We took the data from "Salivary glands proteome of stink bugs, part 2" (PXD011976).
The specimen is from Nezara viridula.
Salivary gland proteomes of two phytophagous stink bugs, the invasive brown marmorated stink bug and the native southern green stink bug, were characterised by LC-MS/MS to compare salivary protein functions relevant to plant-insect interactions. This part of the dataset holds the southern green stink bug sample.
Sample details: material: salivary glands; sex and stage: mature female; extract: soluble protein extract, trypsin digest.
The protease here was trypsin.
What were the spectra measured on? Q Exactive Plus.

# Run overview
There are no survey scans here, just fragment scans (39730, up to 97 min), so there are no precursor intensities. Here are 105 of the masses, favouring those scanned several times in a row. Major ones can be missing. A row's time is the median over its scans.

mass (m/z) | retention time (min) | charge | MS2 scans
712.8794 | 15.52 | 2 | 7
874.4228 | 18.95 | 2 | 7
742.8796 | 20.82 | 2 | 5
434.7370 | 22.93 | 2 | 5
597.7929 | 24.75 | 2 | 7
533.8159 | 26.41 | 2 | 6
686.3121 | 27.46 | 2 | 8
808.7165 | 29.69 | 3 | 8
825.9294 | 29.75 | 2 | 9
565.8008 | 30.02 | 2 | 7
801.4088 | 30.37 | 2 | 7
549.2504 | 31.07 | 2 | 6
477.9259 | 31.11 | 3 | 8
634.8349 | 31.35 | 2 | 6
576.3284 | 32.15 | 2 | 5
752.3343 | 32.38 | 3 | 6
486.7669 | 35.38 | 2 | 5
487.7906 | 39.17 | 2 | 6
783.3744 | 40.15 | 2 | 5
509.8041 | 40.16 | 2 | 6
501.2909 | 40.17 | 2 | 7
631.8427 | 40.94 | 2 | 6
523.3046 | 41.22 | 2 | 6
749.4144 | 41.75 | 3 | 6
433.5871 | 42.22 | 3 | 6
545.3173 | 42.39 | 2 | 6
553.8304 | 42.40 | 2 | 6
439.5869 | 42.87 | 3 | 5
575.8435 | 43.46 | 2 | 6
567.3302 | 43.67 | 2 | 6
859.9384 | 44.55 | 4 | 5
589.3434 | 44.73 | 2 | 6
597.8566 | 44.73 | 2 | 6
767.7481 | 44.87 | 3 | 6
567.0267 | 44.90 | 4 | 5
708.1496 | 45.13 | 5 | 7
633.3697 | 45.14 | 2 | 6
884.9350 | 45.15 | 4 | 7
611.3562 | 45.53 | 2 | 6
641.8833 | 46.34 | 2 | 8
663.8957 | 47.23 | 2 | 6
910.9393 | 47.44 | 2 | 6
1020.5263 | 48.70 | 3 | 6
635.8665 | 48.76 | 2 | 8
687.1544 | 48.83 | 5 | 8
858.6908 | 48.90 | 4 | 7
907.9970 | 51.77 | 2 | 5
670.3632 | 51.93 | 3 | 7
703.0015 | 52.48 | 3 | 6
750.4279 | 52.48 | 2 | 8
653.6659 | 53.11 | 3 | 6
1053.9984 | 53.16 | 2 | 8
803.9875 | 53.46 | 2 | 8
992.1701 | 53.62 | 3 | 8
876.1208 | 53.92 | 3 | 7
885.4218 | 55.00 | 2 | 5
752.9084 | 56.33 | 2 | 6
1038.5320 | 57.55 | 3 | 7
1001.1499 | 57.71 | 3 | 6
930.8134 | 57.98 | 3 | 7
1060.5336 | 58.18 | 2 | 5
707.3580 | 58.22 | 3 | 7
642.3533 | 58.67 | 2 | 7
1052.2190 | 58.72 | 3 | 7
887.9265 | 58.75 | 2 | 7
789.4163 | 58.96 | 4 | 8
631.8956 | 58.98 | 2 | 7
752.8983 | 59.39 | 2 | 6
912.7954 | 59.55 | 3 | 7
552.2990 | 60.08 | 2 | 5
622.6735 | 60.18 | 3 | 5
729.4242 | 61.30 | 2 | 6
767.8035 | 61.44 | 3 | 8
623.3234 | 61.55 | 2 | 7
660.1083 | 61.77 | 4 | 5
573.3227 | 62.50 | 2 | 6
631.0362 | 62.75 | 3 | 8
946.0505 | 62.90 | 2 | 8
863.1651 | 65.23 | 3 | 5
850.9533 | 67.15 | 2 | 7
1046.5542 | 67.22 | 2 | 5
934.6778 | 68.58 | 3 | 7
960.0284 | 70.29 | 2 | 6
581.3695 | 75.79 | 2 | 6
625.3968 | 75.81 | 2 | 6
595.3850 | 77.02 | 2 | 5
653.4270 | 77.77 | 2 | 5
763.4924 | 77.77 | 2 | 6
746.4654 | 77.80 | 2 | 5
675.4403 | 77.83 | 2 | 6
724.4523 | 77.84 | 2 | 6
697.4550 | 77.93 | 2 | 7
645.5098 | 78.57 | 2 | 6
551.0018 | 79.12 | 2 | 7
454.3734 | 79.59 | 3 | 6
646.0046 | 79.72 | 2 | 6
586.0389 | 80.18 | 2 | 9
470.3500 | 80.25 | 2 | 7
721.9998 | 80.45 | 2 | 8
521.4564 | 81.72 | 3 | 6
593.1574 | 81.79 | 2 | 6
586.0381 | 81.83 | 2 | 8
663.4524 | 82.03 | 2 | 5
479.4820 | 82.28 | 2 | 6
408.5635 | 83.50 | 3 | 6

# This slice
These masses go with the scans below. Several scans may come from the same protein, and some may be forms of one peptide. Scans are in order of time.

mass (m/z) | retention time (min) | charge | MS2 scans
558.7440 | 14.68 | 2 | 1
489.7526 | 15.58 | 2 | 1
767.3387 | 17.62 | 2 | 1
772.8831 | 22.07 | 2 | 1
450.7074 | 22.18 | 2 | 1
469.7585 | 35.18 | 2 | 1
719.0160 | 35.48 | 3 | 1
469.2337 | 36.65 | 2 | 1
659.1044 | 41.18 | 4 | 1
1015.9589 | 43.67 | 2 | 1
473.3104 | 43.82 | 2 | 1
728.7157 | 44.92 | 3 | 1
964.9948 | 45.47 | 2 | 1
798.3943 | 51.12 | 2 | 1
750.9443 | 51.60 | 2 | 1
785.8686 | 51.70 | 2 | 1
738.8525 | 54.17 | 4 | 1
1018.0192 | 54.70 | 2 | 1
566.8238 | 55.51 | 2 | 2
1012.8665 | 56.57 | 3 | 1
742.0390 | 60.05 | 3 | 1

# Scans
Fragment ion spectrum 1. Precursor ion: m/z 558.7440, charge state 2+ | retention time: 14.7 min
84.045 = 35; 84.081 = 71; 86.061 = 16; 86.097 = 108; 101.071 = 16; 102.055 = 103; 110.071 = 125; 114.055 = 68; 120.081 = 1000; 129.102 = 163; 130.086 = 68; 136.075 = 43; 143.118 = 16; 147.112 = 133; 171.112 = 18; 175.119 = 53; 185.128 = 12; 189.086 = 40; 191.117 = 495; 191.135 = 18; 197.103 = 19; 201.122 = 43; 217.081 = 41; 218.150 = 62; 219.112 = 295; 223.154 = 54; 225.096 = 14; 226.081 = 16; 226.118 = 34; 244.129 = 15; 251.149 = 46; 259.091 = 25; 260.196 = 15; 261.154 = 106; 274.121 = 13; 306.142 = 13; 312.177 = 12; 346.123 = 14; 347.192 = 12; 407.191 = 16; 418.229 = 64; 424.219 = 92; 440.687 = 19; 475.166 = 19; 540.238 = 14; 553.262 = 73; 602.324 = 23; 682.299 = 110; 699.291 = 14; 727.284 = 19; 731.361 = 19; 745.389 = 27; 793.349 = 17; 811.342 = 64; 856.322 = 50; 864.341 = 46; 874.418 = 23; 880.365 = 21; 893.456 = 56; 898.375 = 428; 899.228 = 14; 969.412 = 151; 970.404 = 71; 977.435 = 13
Ranking:
  FASEEEYNK (99%)
From: Dihydroorotase (NEZAVI_LOCUS7554, A0A9P0H8Z3)
Fragment assignments:
| m/z | ion |
|---|---|
| 84.045 | immonium E-H2O |
| 84.081 | immonium K-NH3 |
| 102.055 | immonium E |
| 120.081 | immonium F |
| 129.102 | y1-H2O+ |
| 130.086 | y1-NH3+ |
| 136.075 | immonium Y |
| 147.112 | y1+ |
| 189.086 | internal SE-CO |
| 191.117 | a2+ |
| 217.081 | internal SE |
| 219.112 | b2+ |
| 244.129 | y2-NH3+ |
| 259.091 | internal EE |
| 261.154 | y2+ |
| 306.142 | b3+ |
| 346.123 | internal SEE |
| 407.191 | y3-NH3+ |
| 424.219 | y3+ |
| 440.687 | y7-H2O++ |
| 475.166 | internal SEEE |
| 553.262 | y4+ |
| 682.299 | y5+ |
| 811.342 | y6+ |
| 880.365 | y7-H2O+ |
| 898.375 | y7+ |
| 969.412 | y8+ |

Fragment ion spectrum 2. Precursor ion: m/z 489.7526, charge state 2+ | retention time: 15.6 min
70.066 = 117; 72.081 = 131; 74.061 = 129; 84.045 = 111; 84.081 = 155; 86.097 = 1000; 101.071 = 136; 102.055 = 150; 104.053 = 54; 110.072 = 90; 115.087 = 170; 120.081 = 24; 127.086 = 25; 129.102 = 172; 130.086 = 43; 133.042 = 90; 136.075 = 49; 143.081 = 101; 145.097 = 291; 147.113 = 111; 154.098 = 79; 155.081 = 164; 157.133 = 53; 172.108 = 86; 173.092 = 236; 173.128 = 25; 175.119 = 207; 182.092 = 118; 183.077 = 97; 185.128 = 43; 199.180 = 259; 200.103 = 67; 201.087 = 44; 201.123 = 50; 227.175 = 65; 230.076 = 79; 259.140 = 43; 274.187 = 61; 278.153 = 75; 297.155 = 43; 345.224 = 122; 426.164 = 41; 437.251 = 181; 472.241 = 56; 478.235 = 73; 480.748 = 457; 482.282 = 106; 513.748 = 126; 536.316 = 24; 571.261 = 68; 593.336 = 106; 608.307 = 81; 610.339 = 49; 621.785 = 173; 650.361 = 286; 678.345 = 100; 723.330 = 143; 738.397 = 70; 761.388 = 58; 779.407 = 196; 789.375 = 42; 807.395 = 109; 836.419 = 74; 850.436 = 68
Ranking:
  QAEGGVYVR (99%)
From: Dihydroorotase (NEZAVI_LOCUS7554, A0A9P0H8Z3)
Fragment assignments:
| m/z | ion |
|---|---|
| 72.081 | immonium V |
| 84.045 | immonium E-H2O |
| 101.071 | a1+ |
| 102.055 | immonium E |
| 136.075 | immonium Y |
| 172.108 | a2+ |
| 175.119 | y1+ |
| 182.092 | b2-H2O+ |
| 183.077 | b2-NH3+ |
| 200.103 | b2+ |
| 274.187 | y2+ |
| 426.164 | b5-NH3+ |
| 437.251 | y3+ |
| 480.748 | parent-H2O++ |
| 536.316 | y4+ |
| 593.336 | y5+ |
| 650.361 | y6+ |
| 761.388 | y7-H2O+ |
| 779.407 | y7+ |
| 850.436 | y8+ |

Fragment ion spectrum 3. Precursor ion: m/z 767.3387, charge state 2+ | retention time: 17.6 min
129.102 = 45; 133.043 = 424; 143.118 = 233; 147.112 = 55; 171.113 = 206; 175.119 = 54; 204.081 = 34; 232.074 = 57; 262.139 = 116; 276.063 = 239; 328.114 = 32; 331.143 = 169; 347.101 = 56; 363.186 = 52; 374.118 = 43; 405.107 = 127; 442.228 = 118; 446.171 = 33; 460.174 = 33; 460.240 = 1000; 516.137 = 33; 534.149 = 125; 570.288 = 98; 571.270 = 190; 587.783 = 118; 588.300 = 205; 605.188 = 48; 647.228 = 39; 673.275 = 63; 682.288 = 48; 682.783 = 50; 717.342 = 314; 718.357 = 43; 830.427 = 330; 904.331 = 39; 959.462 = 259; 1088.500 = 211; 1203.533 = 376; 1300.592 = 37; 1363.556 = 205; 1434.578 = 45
Ranking:
  VAC[+57.0215]DEELEQPTDK (99%)
From: Dihydroorotase (NEZAVI_LOCUS7554, A0A9P0H8Z3)
Fragment assignments:
| m/z | ion |
|---|---|
| 129.102 | y1-H2O+ |
| 133.043 | immonium C(cam) |
| 143.118 | a2+ |
| 147.112 | y1+ |
| 171.113 | b2+ |
| 204.081 | internal AC[+57.0215]-CO |
| 232.074 | internal AC[+57.0215] |
| 262.139 | y2+ |
| 276.063 | internal C[+57.0215]D |
| 331.143 | b3+ |
| 347.101 | internal AC[+57.0215]D |
| 363.186 | y3+ |
| 374.118 | internal DEE |
| 405.107 | internal C[+57.0215]DE |
| 442.228 | y4-H2O+ |
| 446.171 | b4+ |
| 460.240 | y4+ |
| 534.149 | internal C[+57.0215]DEE |
| 570.288 | y5-H2O+ |
| 571.270 | y5-NH3+ |
| 588.300 | y5+ |
| 673.275 | y11-H2O++ |
| 682.288 | y11++ |
| 717.342 | y6+ |
| 830.427 | y7+ |
| 959.462 | y8+ |
| 1088.500 | y9+ |
| 1203.533 | y10+ |
| 1363.556 | y11+ |

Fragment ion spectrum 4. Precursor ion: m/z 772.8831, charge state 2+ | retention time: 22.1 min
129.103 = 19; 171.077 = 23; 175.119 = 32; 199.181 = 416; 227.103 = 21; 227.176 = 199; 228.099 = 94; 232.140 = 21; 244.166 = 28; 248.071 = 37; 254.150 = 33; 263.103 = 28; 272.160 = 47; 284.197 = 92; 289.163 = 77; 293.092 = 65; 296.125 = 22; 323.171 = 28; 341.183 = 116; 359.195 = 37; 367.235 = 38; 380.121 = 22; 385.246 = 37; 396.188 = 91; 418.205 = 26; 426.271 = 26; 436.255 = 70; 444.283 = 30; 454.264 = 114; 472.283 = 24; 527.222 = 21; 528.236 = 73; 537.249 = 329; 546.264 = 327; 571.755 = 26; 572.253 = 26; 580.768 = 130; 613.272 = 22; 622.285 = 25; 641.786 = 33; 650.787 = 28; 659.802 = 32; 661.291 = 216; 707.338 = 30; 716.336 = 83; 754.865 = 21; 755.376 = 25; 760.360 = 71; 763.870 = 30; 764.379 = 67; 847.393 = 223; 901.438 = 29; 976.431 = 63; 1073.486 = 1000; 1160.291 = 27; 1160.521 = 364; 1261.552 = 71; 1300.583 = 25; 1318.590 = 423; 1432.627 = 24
Ranking:
  ILGTSPESVDGAENR (99%)
From: Dihydroorotase (NEZAVI_LOCUS7554, A0A9P0H8Z3)
Fragment assignments:
| m/z | ion |
|---|---|
| 175.119 | y1+ |
| 199.181 | a2+ |
| 227.103 | internal PE |
| 227.176 | b2+ |
| 254.150 | internal LGT-H2O |
| 272.160 | internal LGT |
| 284.197 | b3+ |
| 289.163 | y2+ |
| 359.195 | internal LGTS |
| 367.235 | b4-H2O+ |
| 385.246 | b4+ |
| 418.205 | y3+ |
| 444.283 | a5+ |
| 454.264 | b5-H2O+ |
| 472.283 | b5+ |
| 528.236 | y10-H2O++ |
| 537.249 | y10++ |
| 546.264 | y5+ |
| 571.755 | y11-H2O++ |
| 572.253 | y11-NH3++ |
| 580.768 | y11++ |
| 622.285 | y12-H2O++ |
| 650.787 | y13-H2O++ |
| 659.802 | y13++ |
| 661.291 | y6+ |
| 707.338 | y14-H2O++ |
| 716.336 | y14++ |
| 760.360 | y7+ |
| 763.870 | parent-H2O++ |
| 847.393 | y8+ |
| 976.431 | y9+ |
| 1073.486 | y10+ |
| 1160.521 | y11+ |
| 1300.583 | y13-H2O+ |
| 1318.590 | y13+ |

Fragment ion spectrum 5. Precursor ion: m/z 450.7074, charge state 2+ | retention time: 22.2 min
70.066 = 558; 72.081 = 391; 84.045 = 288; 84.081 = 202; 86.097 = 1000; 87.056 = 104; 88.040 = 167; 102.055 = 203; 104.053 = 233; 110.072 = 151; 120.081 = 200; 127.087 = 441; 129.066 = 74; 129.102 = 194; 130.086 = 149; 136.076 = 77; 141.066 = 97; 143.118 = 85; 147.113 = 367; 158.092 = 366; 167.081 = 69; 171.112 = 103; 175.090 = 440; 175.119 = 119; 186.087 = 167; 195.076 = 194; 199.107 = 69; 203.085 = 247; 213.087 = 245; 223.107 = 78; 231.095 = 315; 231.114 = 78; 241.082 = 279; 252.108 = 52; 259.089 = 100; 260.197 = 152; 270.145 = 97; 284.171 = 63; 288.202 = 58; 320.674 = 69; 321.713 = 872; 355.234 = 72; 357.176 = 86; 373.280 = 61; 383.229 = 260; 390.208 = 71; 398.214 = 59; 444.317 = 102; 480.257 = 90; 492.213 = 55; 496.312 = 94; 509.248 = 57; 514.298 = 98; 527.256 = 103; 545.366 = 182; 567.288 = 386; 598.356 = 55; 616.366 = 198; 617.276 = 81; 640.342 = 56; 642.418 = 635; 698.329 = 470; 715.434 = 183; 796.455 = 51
Ranking:
  AMMSTGFR (75%)
  something unlisted (25%)
From: Dihydroorotase (NEZAVI_LOCUS7554, A0A9P0H8Z3), if the peptide is right
Fragment assignments:
| m/z | ion |
|---|---|
| 104.053 | immonium M |
| 120.081 | immonium F |
| 158.092 | y1-NH3+ |
| 175.090 | a2+ |
| 175.119 | y1+ |
| 203.085 | b2+ |
| 480.257 | y4+ |
| 567.288 | y5+ |
| 698.329 | y6+ |
Likely co-fragmented peptide: EEPTALIK (2+, m/z 450.76): y1+ 147.113, y2+ 260.197, y3+ 373.280, y4+ 444.317, y5+ 545.366, y6+ 642.418

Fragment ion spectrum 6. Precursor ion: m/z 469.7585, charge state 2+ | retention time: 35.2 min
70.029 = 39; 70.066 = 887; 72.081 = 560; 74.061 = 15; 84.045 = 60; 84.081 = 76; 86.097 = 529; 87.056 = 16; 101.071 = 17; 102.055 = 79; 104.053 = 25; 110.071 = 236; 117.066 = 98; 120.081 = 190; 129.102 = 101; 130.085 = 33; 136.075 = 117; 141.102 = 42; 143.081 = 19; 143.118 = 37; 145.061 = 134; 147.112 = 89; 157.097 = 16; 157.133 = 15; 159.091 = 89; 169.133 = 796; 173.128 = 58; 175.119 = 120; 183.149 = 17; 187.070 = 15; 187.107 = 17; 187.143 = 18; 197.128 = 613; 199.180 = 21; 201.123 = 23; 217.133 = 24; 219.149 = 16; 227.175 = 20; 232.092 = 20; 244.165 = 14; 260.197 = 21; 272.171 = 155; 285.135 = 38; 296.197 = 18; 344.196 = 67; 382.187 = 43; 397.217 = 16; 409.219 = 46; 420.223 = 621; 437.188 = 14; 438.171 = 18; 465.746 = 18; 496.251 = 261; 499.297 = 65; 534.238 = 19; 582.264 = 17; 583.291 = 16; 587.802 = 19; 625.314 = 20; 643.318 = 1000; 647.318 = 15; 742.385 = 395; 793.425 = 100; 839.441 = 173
Ranking:
  VPVFSFSR (99%)
From: Dihydroorotase (NEZAVI_LOCUS7554, A0A9P0H8Z3)
Fragment assignments:
| m/z | ion |
|---|---|
| 70.066 | immonium P |
| 72.081 | immonium V |
| 120.081 | immonium F |
| 169.133 | a2+ |
| 175.119 | y1+ |
| 197.128 | b2+ |
| 296.197 | b3+ |
| 344.196 | internal PVF |
| 409.219 | y3+ |
| 420.223 | y7++ |
| 496.251 | y4+ |
| 625.314 | y5-H2O+ |
| 643.318 | y5+ |
| 742.385 | y6+ |
| 839.441 | y7+ |

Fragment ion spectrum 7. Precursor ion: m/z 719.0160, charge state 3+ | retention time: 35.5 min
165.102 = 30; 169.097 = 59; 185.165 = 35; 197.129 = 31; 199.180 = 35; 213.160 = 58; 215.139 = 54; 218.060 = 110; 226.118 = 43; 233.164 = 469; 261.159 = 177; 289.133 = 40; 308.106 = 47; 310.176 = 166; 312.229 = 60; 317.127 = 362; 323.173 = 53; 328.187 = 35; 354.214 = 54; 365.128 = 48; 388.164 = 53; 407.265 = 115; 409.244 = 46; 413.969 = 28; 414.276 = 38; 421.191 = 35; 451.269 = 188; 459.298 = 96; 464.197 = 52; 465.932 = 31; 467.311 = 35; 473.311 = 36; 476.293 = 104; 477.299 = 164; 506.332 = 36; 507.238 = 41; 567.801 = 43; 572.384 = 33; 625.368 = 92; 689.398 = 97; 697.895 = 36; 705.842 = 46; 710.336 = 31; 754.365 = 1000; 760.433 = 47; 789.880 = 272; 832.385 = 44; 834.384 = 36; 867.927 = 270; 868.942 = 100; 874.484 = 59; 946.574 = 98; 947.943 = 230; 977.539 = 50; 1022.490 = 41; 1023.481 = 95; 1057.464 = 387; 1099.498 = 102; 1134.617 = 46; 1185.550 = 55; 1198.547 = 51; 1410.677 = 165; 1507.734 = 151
Ranking:
  IFC[+57.0215]GVAPPQKPEFC[+57.0215]DVYK (99%)
From: Dihydroorotase (NEZAVI_LOCUS7554, A0A9P0H8Z3)
Fragment assignments:
| m/z | ion |
|---|---|
| 169.097 | internal AP |
| 218.060 | internal C[+57.0215]G |
| 226.118 | internal PQ |
| 233.164 | a2+ |
| 261.159 | b2+ |
| 308.106 | internal FC[+57.0215] |
| 310.176 | y2+ |
| 317.127 | internal C[+57.0215]GV |
| 323.173 | internal PPQ |
| 354.214 | internal PQK |
| 365.128 | internal FC[+57.0215]G |
| 388.164 | internal C[+57.0215]GVA |
| 409.244 | y3+ |
| 421.191 | b3+ |
| 451.269 | internal PPQK |
| 464.197 | internal FC[+57.0215]GV |
| 507.238 | y4-NH3+ |
| 705.842 | y11++ |
| 754.365 | y12++ |
| 789.880 | y13++ |
| 867.927 | y15++ |
| 947.943 | y16++ |
| 1057.464 | y8+ |
| 1185.550 | y9+ |
| 1410.677 | y11+ |
| 1507.734 | y12+ |

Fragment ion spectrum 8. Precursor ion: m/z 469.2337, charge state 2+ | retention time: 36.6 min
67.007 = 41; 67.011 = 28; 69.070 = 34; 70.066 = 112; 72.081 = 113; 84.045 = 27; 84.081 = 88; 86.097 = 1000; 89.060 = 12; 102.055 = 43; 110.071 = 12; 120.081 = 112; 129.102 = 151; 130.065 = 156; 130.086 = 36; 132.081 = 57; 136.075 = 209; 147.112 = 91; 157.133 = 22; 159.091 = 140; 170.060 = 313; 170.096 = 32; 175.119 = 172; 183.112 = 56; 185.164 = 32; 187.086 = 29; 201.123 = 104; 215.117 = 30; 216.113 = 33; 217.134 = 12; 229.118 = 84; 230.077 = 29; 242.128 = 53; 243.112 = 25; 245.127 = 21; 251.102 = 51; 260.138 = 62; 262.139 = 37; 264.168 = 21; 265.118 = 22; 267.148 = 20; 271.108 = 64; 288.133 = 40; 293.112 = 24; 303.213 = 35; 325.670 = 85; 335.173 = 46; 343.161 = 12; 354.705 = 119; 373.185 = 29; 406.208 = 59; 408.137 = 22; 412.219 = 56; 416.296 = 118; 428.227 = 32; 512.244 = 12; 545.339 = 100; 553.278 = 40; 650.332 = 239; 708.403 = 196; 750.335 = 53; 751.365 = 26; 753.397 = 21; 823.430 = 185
Ranking:
  WTPFAGMK (99%)
From: Dihydroorotase (NEZAVI_LOCUS7554, A0A9P0H8Z3)
Fragment assignments:
| m/z | ion |
|---|---|
| 70.066 | immonium P |
| 84.081 | immonium K-NH3 |
| 120.081 | immonium F |
| 129.102 | y1-H2O+ |
| 130.086 | y1-NH3+ |
| 147.112 | y1+ |
| 159.091 | immonium W |
| 260.138 | a2+ |
| 288.133 | b2+ |
| 325.670 | y6++ |
| 335.173 | y3+ |
| 406.208 | y4+ |
| 553.278 | y5+ |
| 650.332 | y6+ |

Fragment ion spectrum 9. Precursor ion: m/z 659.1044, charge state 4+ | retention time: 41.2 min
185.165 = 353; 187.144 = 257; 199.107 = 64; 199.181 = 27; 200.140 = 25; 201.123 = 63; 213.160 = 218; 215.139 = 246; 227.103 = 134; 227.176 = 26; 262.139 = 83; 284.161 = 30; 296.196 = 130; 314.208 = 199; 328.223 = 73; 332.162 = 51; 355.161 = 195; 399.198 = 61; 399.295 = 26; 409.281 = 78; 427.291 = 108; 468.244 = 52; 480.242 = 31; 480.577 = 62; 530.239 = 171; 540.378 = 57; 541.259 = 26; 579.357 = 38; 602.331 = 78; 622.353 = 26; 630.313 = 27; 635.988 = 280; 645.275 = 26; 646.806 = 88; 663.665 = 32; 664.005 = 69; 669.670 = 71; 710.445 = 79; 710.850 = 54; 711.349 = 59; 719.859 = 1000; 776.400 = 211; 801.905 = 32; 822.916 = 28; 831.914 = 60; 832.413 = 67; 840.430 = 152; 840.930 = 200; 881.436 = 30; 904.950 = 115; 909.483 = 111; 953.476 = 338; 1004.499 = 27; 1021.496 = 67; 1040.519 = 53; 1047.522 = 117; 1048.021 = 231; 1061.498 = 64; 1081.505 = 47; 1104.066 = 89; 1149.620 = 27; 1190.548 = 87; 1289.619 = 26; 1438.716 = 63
Ranking:
  IVTLLSTPEQIPSRPGSVLDMHDK (99%)
From: Dihydroorotase (NEZAVI_LOCUS7554, A0A9P0H8Z3)
Fragment assignments:
| m/z | ion |
|---|---|
| 185.165 | a2+ |
| 187.144 | internal TL-CO |
| 199.107 | internal TP |
| 199.181 | internal LL-CO |
| 201.123 | internal VT |
| 213.160 | b2+ |
| 215.139 | internal TL |
| 227.103 | internal PE |
| 227.176 | internal LL |
| 262.139 | y2+ |
| 296.196 | b3-H2O+ |
| 314.208 | b3+ |
| 328.223 | internal TLL |
| 355.161 | internal PEQ |
| 399.198 | y3+ |
| 399.295 | a4+ |
| 409.281 | b4-H2O+ |
| 427.291 | b4+ |
| 468.244 | internal PEQI |
| 480.242 | y13+++ |
| 530.239 | y4+ |
| 540.378 | b5+ |
| 635.988 | y17+++ |
| 669.670 | y18+++ |
| 710.445 | b7-H2O+ |
| 710.850 | y13-H2O++ |
| 711.349 | y13-NH3++ |
| 719.859 | y13++ |
| 776.400 | y14++ |
| 831.914 | y15-NH3++ |
| 832.413 | y15-NH3++ 13C |
| 840.430 | y15++ |
| 840.930 | y15++ 13C |
| 904.950 | y16++ |
| 953.476 | y17++ |
| 1047.522 | y19++ |
| 1048.021 | y19++ 13C |
| 1081.505 | y10-NH3+ |
| 1104.066 | y20++ |
| 1438.716 | y13+ |

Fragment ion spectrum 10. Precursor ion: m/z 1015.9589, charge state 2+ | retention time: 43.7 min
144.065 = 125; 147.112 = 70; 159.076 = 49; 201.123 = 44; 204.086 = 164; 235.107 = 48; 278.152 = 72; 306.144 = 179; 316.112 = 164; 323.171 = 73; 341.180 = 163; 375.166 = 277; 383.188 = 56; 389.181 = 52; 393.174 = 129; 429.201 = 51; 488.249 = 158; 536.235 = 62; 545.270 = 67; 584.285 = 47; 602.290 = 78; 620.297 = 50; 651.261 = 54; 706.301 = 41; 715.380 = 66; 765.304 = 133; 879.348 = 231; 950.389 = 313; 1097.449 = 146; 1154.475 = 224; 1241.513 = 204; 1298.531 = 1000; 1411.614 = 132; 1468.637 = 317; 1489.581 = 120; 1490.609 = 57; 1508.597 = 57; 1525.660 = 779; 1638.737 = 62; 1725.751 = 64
Ranking:
  SAFSLGGLGSGFANNDEEMK (99%)
From: Dihydroorotase (NEZAVI_LOCUS7554, A0A9P0H8Z3)
Fragment assignments:
| m/z | ion |
|---|---|
| 147.112 | y1+ |
| 159.076 | b2+ |
| 201.123 | internal SL |
| 235.107 | internal FS |
| 278.152 | y2+ |
| 306.144 | b3+ |
| 375.166 | b4-H2O+ |
| 389.181 | y3-H2O+ |
| 393.174 | b4+ |
| 488.249 | b5-H2O+ |
| 536.235 | y4+ |
| 545.270 | b6-H2O+ |
| 602.290 | b7-H2O+ |
| 620.297 | b7+ |
| 651.261 | y5+ |
| 706.301 | y13++ |
| 715.380 | b8-H2O+ |
| 765.304 | y6+ |
| 879.348 | y7+ |
| 950.389 | y8+ |
| 1097.449 | y9+ |
| 1154.475 | y10+ |
| 1241.513 | y11+ |
| 1298.531 | y12+ |
| 1411.614 | y13+ |
| 1468.637 | y14+ |
| 1525.660 | y15+ |
| 1638.737 | y16+ |
| 1725.751 | y17+ |

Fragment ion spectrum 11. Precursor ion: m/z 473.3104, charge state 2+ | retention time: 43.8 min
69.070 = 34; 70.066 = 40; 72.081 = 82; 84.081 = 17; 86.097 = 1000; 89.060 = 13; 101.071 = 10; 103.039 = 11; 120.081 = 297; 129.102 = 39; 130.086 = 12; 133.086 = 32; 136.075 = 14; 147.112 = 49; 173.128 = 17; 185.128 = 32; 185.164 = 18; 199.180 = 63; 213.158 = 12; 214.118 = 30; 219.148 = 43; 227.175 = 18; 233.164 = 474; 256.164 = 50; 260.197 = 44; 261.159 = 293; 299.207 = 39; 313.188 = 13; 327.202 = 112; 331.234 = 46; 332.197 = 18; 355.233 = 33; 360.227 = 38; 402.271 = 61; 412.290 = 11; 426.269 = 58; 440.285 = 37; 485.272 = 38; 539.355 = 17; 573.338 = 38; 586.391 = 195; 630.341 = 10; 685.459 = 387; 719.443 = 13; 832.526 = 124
Ranking:
  IFVLAAALK (99%)
From: Dihydroorotase (NEZAVI_LOCUS7554, A0A9P0H8Z3)
Fragment assignments:
| m/z | ion |
|---|---|
| 72.081 | immonium V |
| 84.081 | immonium K-NH3 |
| 86.097 | immonium L/I |
| 120.081 | immonium F |
| 129.102 | y1-H2O+ |
| 130.086 | y1-NH3+ |
| 147.112 | y1+ |
| 185.128 | internal LA |
| 185.164 | internal VL-CO |
| 213.158 | internal VL |
| 214.118 | internal AAA |
| 233.164 | a2+ |
| 256.164 | internal LAA |
| 260.197 | y2+ |
| 261.159 | b2+ |
| 327.202 | internal LAAA |
| 331.234 | y3+ |
| 355.233 | internal VLAA |
| 360.227 | b3+ |
| 402.271 | y4+ |
| 586.391 | y6+ |
| 685.459 | y7+ |
| 832.526 | y8+ |

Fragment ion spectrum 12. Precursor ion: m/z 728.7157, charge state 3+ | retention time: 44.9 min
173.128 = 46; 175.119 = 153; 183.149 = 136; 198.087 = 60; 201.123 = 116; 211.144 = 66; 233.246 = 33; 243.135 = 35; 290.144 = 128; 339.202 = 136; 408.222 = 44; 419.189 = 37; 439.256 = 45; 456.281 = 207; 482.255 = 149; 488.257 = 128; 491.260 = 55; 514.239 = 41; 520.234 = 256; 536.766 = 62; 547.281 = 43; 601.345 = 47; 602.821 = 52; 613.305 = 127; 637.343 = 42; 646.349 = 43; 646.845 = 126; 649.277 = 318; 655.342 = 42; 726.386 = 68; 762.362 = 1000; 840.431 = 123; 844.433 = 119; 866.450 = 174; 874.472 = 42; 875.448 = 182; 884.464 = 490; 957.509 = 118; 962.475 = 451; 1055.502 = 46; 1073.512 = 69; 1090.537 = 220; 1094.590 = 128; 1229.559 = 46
Ranking:
  YNVHVLGTPIQSIIETEDR (99%)
From: Dihydroorotase (NEZAVI_LOCUS7554, A0A9P0H8Z3)
Fragment assignments:
| m/z | ion |
|---|---|
| 173.128 | internal SI-CO |
| 175.119 | y1+ |
| 183.149 | internal PI-CO |
| 201.123 | internal SI |
| 211.144 | internal PI |
| 243.135 | internal IE |
| 290.144 | y2+ |
| 339.202 | internal PIQ |
| 419.189 | y3+ |
| 482.255 | b9-H2O++ |
| 491.260 | b9++ |
| 514.239 | b4+ |
| 520.234 | y4+ |
| 536.766 | y9-H2O++ |
| 602.821 | b11-H2O++ |
| 613.305 | b5+ |
| 646.349 | b12-H2O++ |
| 649.277 | y5+ |
| 655.342 | b12++ |
| 726.386 | b6+ |
| 762.362 | y6+ |
| 866.450 | b8-H2O+ |
| 874.472 | b16-H2O++ |
| 875.448 | y7+ |
| 884.464 | b8+ |
| 962.475 | y8+ |
| 1073.512 | y9-NH3+ |
| 1090.537 | y9+ |
| 1094.590 | b10+ |

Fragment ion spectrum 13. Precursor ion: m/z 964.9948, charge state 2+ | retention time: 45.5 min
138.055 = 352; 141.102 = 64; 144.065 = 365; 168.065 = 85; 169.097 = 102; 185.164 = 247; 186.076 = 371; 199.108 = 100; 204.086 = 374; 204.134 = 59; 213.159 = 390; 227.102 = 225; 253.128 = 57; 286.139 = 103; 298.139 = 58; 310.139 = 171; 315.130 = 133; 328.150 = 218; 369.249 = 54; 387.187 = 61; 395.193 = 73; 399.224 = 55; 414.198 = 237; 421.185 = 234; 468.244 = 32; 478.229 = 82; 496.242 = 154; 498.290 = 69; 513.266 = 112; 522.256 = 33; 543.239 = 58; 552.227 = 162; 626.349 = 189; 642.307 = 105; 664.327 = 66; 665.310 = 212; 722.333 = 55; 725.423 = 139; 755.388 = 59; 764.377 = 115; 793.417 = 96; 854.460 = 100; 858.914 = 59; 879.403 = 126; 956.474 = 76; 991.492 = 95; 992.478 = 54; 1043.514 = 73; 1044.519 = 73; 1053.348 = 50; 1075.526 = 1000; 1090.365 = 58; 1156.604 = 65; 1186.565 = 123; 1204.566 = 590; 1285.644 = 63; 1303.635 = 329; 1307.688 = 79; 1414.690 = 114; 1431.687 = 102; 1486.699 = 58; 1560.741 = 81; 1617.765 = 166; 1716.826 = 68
Ranking:
  VIVGEQVEPVDVLMGC[+57.0215]GK (99%)
From: Dihydroorotase (NEZAVI_LOCUS7554, A0A9P0H8Z3)
Fragment assignments:
| m/z | ion |
|---|---|
| 185.164 | a2+ |
| 199.108 | internal EP-CO |
| 204.134 | y2+ |
| 213.159 | b2+ |
| 227.102 | internal EP |
| 286.139 | internal VGE |
| 315.130 | internal GEQ |
| 369.249 | b4+ |
| 399.224 | internal IVGE |
| 414.198 | internal VGEQ |
| 421.185 | y4+ |
| 498.290 | b5+ |
| 552.227 | y5+ |
| 626.349 | b6+ |
| 665.310 | y6+ |
| 725.423 | b7+ |
| 764.377 | y7+ |
| 854.460 | b8+ |
| 858.914 | y16++ |
| 879.403 | y8+ |
| 956.474 | parent-NH3++ |
| 1075.526 | y10+ |
| 1186.565 | y11-H2O+ |
| 1204.566 | y11+ |
| 1303.635 | y12+ |
| 1431.687 | y13+ |
| 1560.741 | y14+ |
| 1617.765 | y15+ |
| 1716.826 | y16+ |

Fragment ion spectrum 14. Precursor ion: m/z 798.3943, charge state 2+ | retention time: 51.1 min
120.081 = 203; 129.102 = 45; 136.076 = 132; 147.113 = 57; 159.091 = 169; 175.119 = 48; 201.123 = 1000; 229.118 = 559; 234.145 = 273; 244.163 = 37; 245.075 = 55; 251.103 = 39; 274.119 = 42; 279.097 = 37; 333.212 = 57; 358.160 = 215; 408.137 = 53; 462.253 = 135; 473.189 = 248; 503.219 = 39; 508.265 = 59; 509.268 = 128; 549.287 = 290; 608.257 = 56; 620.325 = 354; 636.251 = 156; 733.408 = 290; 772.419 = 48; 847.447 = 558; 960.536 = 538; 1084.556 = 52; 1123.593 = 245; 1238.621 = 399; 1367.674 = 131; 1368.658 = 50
Ranking:
  DLEDYLNLASEVSK (99%)
From: Dihydroorotase (NEZAVI_LOCUS7554, A0A9P0H8Z3)
Fragment assignments:
| m/z | ion |
|---|---|
| 129.102 | y1-H2O+ |
| 136.076 | immonium Y |
| 147.113 | y1+ |
| 201.123 | a2+ |
| 229.118 | b2+ |
| 234.145 | y2+ |
| 245.075 | internal ED |
| 251.103 | internal DY-CO |
| 279.097 | internal DY |
| 333.212 | y3+ |
| 358.160 | b3+ |
| 408.137 | internal EDY |
| 462.253 | y4+ |
| 473.189 | b4+ |
| 549.287 | y5+ |
| 608.257 | a5+ |
| 620.325 | y6+ |
| 636.251 | b5+ |
| 733.408 | y7+ |
| 847.447 | y8+ |
| 960.536 | y9+ |
| 1123.593 | y10+ |
| 1238.621 | y11+ |
| 1367.674 | y12+ |

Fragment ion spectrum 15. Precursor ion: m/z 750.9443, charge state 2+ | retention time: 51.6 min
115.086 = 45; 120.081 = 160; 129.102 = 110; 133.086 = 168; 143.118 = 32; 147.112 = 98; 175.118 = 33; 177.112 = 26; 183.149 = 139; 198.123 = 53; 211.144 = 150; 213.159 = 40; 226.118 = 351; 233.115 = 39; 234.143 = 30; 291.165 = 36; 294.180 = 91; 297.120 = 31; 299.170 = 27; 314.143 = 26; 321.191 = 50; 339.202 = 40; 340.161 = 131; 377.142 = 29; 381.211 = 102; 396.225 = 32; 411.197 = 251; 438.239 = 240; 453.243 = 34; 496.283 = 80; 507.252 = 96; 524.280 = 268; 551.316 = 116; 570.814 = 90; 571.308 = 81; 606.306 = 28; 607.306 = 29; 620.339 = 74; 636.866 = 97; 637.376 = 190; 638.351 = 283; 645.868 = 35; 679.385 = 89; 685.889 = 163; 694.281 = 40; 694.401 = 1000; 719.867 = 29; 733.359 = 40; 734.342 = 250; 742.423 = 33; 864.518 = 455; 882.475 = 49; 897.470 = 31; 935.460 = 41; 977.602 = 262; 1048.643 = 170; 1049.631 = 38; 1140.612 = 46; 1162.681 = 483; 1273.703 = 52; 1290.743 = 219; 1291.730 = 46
Ranking:
  IPQNAILLSIGSFK (99%)
From: Dihydroorotase (NEZAVI_LOCUS7554, A0A9P0H8Z3)
Fragment assignments:
| m/z | ion |
|---|---|
| 120.081 | immonium F |
| 129.102 | y1-H2O+ |
| 147.112 | y1+ |
| 183.149 | a2+ |
| 198.123 | internal PQ-CO |
| 211.144 | b2+ |
| 226.118 | internal PQ |
| 294.180 | y2+ |
| 299.170 | internal NAI |
| 314.143 | internal QNA |
| 321.191 | b3-H2O+ |
| 339.202 | b3+ |
| 340.161 | internal PQN |
| 381.211 | y3+ |
| 411.197 | internal PQNA |
| 438.239 | y4+ |
| 453.243 | b4+ |
| 496.283 | a5+ |
| 507.252 | b5-NH3+ |
| 524.280 | b5+ |
| 551.316 | y5+ |
| 620.339 | b6-NH3+ |
| 636.866 | y12-H2O++ |
| 637.376 | b6+ |
| 638.351 | y6+ |
| 645.868 | y12++ |
| 685.889 | y13-NH3++ |
| 694.401 | y13++ |
| 742.423 | parent-NH3++ |
| 864.518 | y8+ |
| 977.602 | y9+ |
| 1048.643 | y10+ |
| 1162.681 | y11+ |
| 1273.703 | y12-NH3+ |
| 1290.743 | y12+ |

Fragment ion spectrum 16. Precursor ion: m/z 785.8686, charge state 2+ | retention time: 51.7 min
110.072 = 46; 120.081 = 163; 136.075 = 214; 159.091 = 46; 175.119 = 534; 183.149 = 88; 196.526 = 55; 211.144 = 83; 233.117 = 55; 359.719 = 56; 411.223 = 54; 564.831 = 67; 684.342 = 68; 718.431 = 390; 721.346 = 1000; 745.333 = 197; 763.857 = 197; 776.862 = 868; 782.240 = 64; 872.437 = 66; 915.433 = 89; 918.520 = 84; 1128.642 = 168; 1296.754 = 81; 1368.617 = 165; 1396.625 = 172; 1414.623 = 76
Ranking: unassigned

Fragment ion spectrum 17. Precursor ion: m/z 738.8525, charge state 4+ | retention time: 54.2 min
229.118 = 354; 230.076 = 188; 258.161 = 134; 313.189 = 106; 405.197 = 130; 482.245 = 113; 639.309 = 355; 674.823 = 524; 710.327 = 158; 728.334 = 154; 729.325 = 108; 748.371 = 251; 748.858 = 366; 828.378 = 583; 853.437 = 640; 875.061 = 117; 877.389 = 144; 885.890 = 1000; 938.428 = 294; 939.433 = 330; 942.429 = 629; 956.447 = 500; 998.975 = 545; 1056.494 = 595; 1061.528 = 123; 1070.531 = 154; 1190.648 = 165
Ranking:
  QALWDNLDIIDC[+57.0215]FATDHAPHTIEEK (99%)
From: Dihydroorotase (NEZAVI_LOCUS7554, A0A9P0H8Z3)
Fragment assignments:
| m/z | ion |
|---|---|
| 229.118 | internal LD |
| 230.076 | internal DN |
| 313.189 | b3+ |
| 405.197 | y3+ |
| 482.245 | b4-NH3+ |
| 639.309 | y11++ |
| 674.823 | y12++ |
| 710.327 | b6-H2O+ |
| 728.334 | b6+ |
| 748.371 | y13++ |
| 828.378 | y14++ |
| 853.437 | y7+ |
| 877.389 | y15-NH3++ |
| 885.890 | y15++ |
| 938.428 | b8-H2O+ |
| 939.433 | b8-NH3+ |
| 942.429 | y16++ |
| 956.447 | b8+ |
| 998.975 | y17++ |
| 1056.494 | y18++ |
| 1061.528 | y9+ |

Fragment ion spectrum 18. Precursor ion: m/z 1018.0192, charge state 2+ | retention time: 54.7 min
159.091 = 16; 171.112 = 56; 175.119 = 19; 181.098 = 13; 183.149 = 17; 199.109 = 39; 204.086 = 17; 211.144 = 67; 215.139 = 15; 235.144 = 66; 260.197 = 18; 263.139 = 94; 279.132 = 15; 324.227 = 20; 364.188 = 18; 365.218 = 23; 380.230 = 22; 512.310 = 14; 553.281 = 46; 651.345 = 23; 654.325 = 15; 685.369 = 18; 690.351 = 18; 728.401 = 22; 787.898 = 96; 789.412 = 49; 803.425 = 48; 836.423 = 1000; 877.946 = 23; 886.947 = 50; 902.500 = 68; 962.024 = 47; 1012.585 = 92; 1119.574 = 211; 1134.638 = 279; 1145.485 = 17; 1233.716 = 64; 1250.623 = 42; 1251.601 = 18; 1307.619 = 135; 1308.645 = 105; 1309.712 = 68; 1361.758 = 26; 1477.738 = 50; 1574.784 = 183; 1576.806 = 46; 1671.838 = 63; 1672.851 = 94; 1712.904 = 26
Ranking:
  YVTPPGLGMPEEITEFVR (90%)
From: Dihydroorotase (NEZAVI_LOCUS7554, A0A9P0H8Z3)
Fragment assignments:
| m/z | ion |
|---|---|
| 171.112 | internal GL |
| 175.119 | y1+ |
| 181.098 | internal TP-H2O |
| 199.109 | internal TP |
| 215.139 | internal IT |
| 235.144 | a2+ |
| 263.139 | b2+ |
| 364.188 | b3+ |
| 365.218 | internal PPGL |
| 553.281 | internal PPGLGM |
| 651.345 | y5+ |
| 654.325 | y11++ |
| 728.401 | b7+ |
| 787.898 | y14++ |
| 836.423 | y15++ |
| 877.946 | y16-H2O++ |
| 886.947 | y16++ |
| 1119.574 | y9+ |
| 1307.619 | y11+ |
| 1477.738 | y13+ |
| 1574.784 | y14+ |
| 1671.838 | y15+ |
| 1672.851 | y15+ 13C |

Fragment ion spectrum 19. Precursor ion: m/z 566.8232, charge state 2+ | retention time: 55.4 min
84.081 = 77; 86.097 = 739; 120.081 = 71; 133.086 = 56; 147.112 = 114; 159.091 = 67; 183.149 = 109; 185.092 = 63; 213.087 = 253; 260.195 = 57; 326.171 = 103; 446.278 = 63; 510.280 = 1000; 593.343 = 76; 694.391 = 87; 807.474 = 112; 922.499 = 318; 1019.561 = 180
Ranking:
  LPDLTFWIK (99%)
From: Dihydroorotase (NEZAVI_LOCUS7554, A0A9P0H8Z3)
Fragment assignments:
| m/z | ion |
|---|---|
| 84.081 | immonium K-NH3 |
| 86.097 | immonium L/I |
| 120.081 | immonium F |
| 147.112 | y1+ |
| 159.091 | immonium W |
| 183.149 | a2+ |
| 185.092 | internal PD-CO |
| 213.087 | internal PD |
| 260.195 | y2+ |
| 326.171 | b3+ |
| 446.278 | y3+ |
| 510.280 | y8++ |
| 593.343 | y4+ |
| 694.391 | y5+ |
| 807.474 | y6+ |
| 922.499 | y7+ |
| 1019.561 | y8+ |

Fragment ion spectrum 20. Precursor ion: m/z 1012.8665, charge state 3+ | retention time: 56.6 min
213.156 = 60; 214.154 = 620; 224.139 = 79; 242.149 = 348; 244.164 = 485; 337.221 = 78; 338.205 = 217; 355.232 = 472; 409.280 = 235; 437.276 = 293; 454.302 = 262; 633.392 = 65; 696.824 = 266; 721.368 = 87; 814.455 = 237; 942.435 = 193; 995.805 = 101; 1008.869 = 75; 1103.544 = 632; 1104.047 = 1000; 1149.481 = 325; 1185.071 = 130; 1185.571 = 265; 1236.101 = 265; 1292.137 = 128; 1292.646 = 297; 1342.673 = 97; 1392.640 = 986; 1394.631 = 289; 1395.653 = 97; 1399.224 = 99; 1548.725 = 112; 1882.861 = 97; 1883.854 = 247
Ranking:
  QILVLTYPLIGNYGVPSDEKDC[+57.0215]FGLPK (90%)
From: Dihydroorotase (NEZAVI_LOCUS7554, A0A9P0H8Z3)
Fragment assignments:
| m/z | ion |
|---|---|
| 214.154 | a2+ |
| 224.139 | b2-H2O+ |
| 242.149 | b2+ |
| 244.164 | y2+ |
| 337.221 | b3-H2O+ |
| 338.205 | b3-NH3+ |
| 355.232 | b3+ |
| 437.276 | b4-NH3+ |
| 454.302 | b4+ |
| 696.824 | y12++ |
| 721.368 | y6+ |
| 1103.544 | y20++ |
| 1104.047 | y20++ 13C |
| 1185.071 | y21++ |
| 1185.571 | y21++ 13C |
| 1292.137 | y23++ |
| 1292.646 | y23++ 13C |
| 1392.640 | y12+ |
| 1548.725 | y14+ |
| 1882.861 | y17+ |

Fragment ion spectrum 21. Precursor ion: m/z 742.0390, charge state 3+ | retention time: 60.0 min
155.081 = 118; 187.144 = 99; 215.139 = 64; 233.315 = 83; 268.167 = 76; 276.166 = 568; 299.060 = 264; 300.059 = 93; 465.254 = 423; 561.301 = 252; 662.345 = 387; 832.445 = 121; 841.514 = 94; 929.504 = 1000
Ranking:
  TLSDWMVEYGIPGITGIDTR (90%)
From: Dihydroorotase (NEZAVI_LOCUS7554, A0A9P0H8Z3)
Fragment assignments:
| m/z | ion |
|---|---|
| 155.081 | internal PG |
| 187.144 | a2+ |
| 215.139 | b2+ |
| 268.167 | internal GIP |
| 276.166 | y2+ |
| 465.254 | y9++ |
| 561.301 | y5+ |
| 662.345 | y6+ |
| 832.445 | y8+ |
| 929.504 | y9+ |

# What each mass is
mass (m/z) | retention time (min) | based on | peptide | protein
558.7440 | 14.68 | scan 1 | FASEEEYNK | Dihydroorotase (A0A9P0H8Z3)
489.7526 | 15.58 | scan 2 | QAEGGVYVR | Dihydroorotase (A0A9P0H8Z3)
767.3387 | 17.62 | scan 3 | VAC[+57.0215]DEELEQPTDK | Dihydroorotase (A0A9P0H8Z3)
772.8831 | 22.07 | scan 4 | ILGTSPESVDGAENR | Dihydroorotase (A0A9P0H8Z3)
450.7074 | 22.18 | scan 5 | AMMSTGFR (uncertain) | Dihydroorotase (A0A9P0H8Z3), if the peptide is right
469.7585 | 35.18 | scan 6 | VPVFSFSR | Dihydroorotase (A0A9P0H8Z3)
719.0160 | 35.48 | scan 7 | IFC[+57.0215]GVAPPQKPEFC[+57.0215]DVYK | Dihydroorotase (A0A9P0H8Z3)
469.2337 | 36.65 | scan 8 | WTPFAGMK | Dihydroorotase (A0A9P0H8Z3)
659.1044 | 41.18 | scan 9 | IVTLLSTPEQIPSRPGSVLDMHDK | Dihydroorotase (A0A9P0H8Z3)
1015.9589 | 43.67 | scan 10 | SAFSLGGLGSGFANNDEEMK | Dihydroorotase (A0A9P0H8Z3)
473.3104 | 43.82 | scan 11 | IFVLAAALK | Dihydroorotase (A0A9P0H8Z3)
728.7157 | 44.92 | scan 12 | YNVHVLGTPIQSIIETEDR | Dihydroorotase (A0A9P0H8Z3)
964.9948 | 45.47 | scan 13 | VIVGEQVEPVDVLMGC[+57.0215]GK | Dihydroorotase (A0A9P0H8Z3)
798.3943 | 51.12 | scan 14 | DLEDYLNLASEVSK | Dihydroorotase (A0A9P0H8Z3)
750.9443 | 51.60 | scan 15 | IPQNAILLSIGSFK | Dihydroorotase (A0A9P0H8Z3)
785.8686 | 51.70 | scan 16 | not assigned | -
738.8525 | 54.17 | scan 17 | QALWDNLDIIDC[+57.0215]FATDHAPHTIEEK | Dihydroorotase (A0A9P0H8Z3)
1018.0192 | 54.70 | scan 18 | YVTPPGLGMPEEITEFVR | Dihydroorotase (A0A9P0H8Z3)
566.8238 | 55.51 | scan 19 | LPDLTFWIK | Dihydroorotase (A0A9P0H8Z3)
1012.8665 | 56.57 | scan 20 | QILVLTYPLIGNYGVPSDEKDC[+57.0215]FGLPK | Dihydroorotase (A0A9P0H8Z3)
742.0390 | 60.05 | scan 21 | TLSDWMVEYGIPGITGIDTR | Dihydroorotase (A0A9P0H8Z3)

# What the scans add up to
- Scans 1, 2, 3, 4, 6, 7, 8, 9, 10, 11, 12, 13, 14, 15, 17, 18, 19, 20 and 21: 19 peptides of Dihydroorotase (NEZAVI_LOCUS7554, A0A9P0H8Z3). These scans cover residues 54-80, 109-128, 144-161, 500-518, 559-578, 800-812, 814-822, 1038-1052, 1110-1123, 1245-1262, 1267-1274, 1314-1327, 1573-1581, 1677-1701, 1777-1784, 1823-1846, 2085-2102, 2134-2142 and 2188-2196 of its 2207 residues. Scan 5 may belong here too.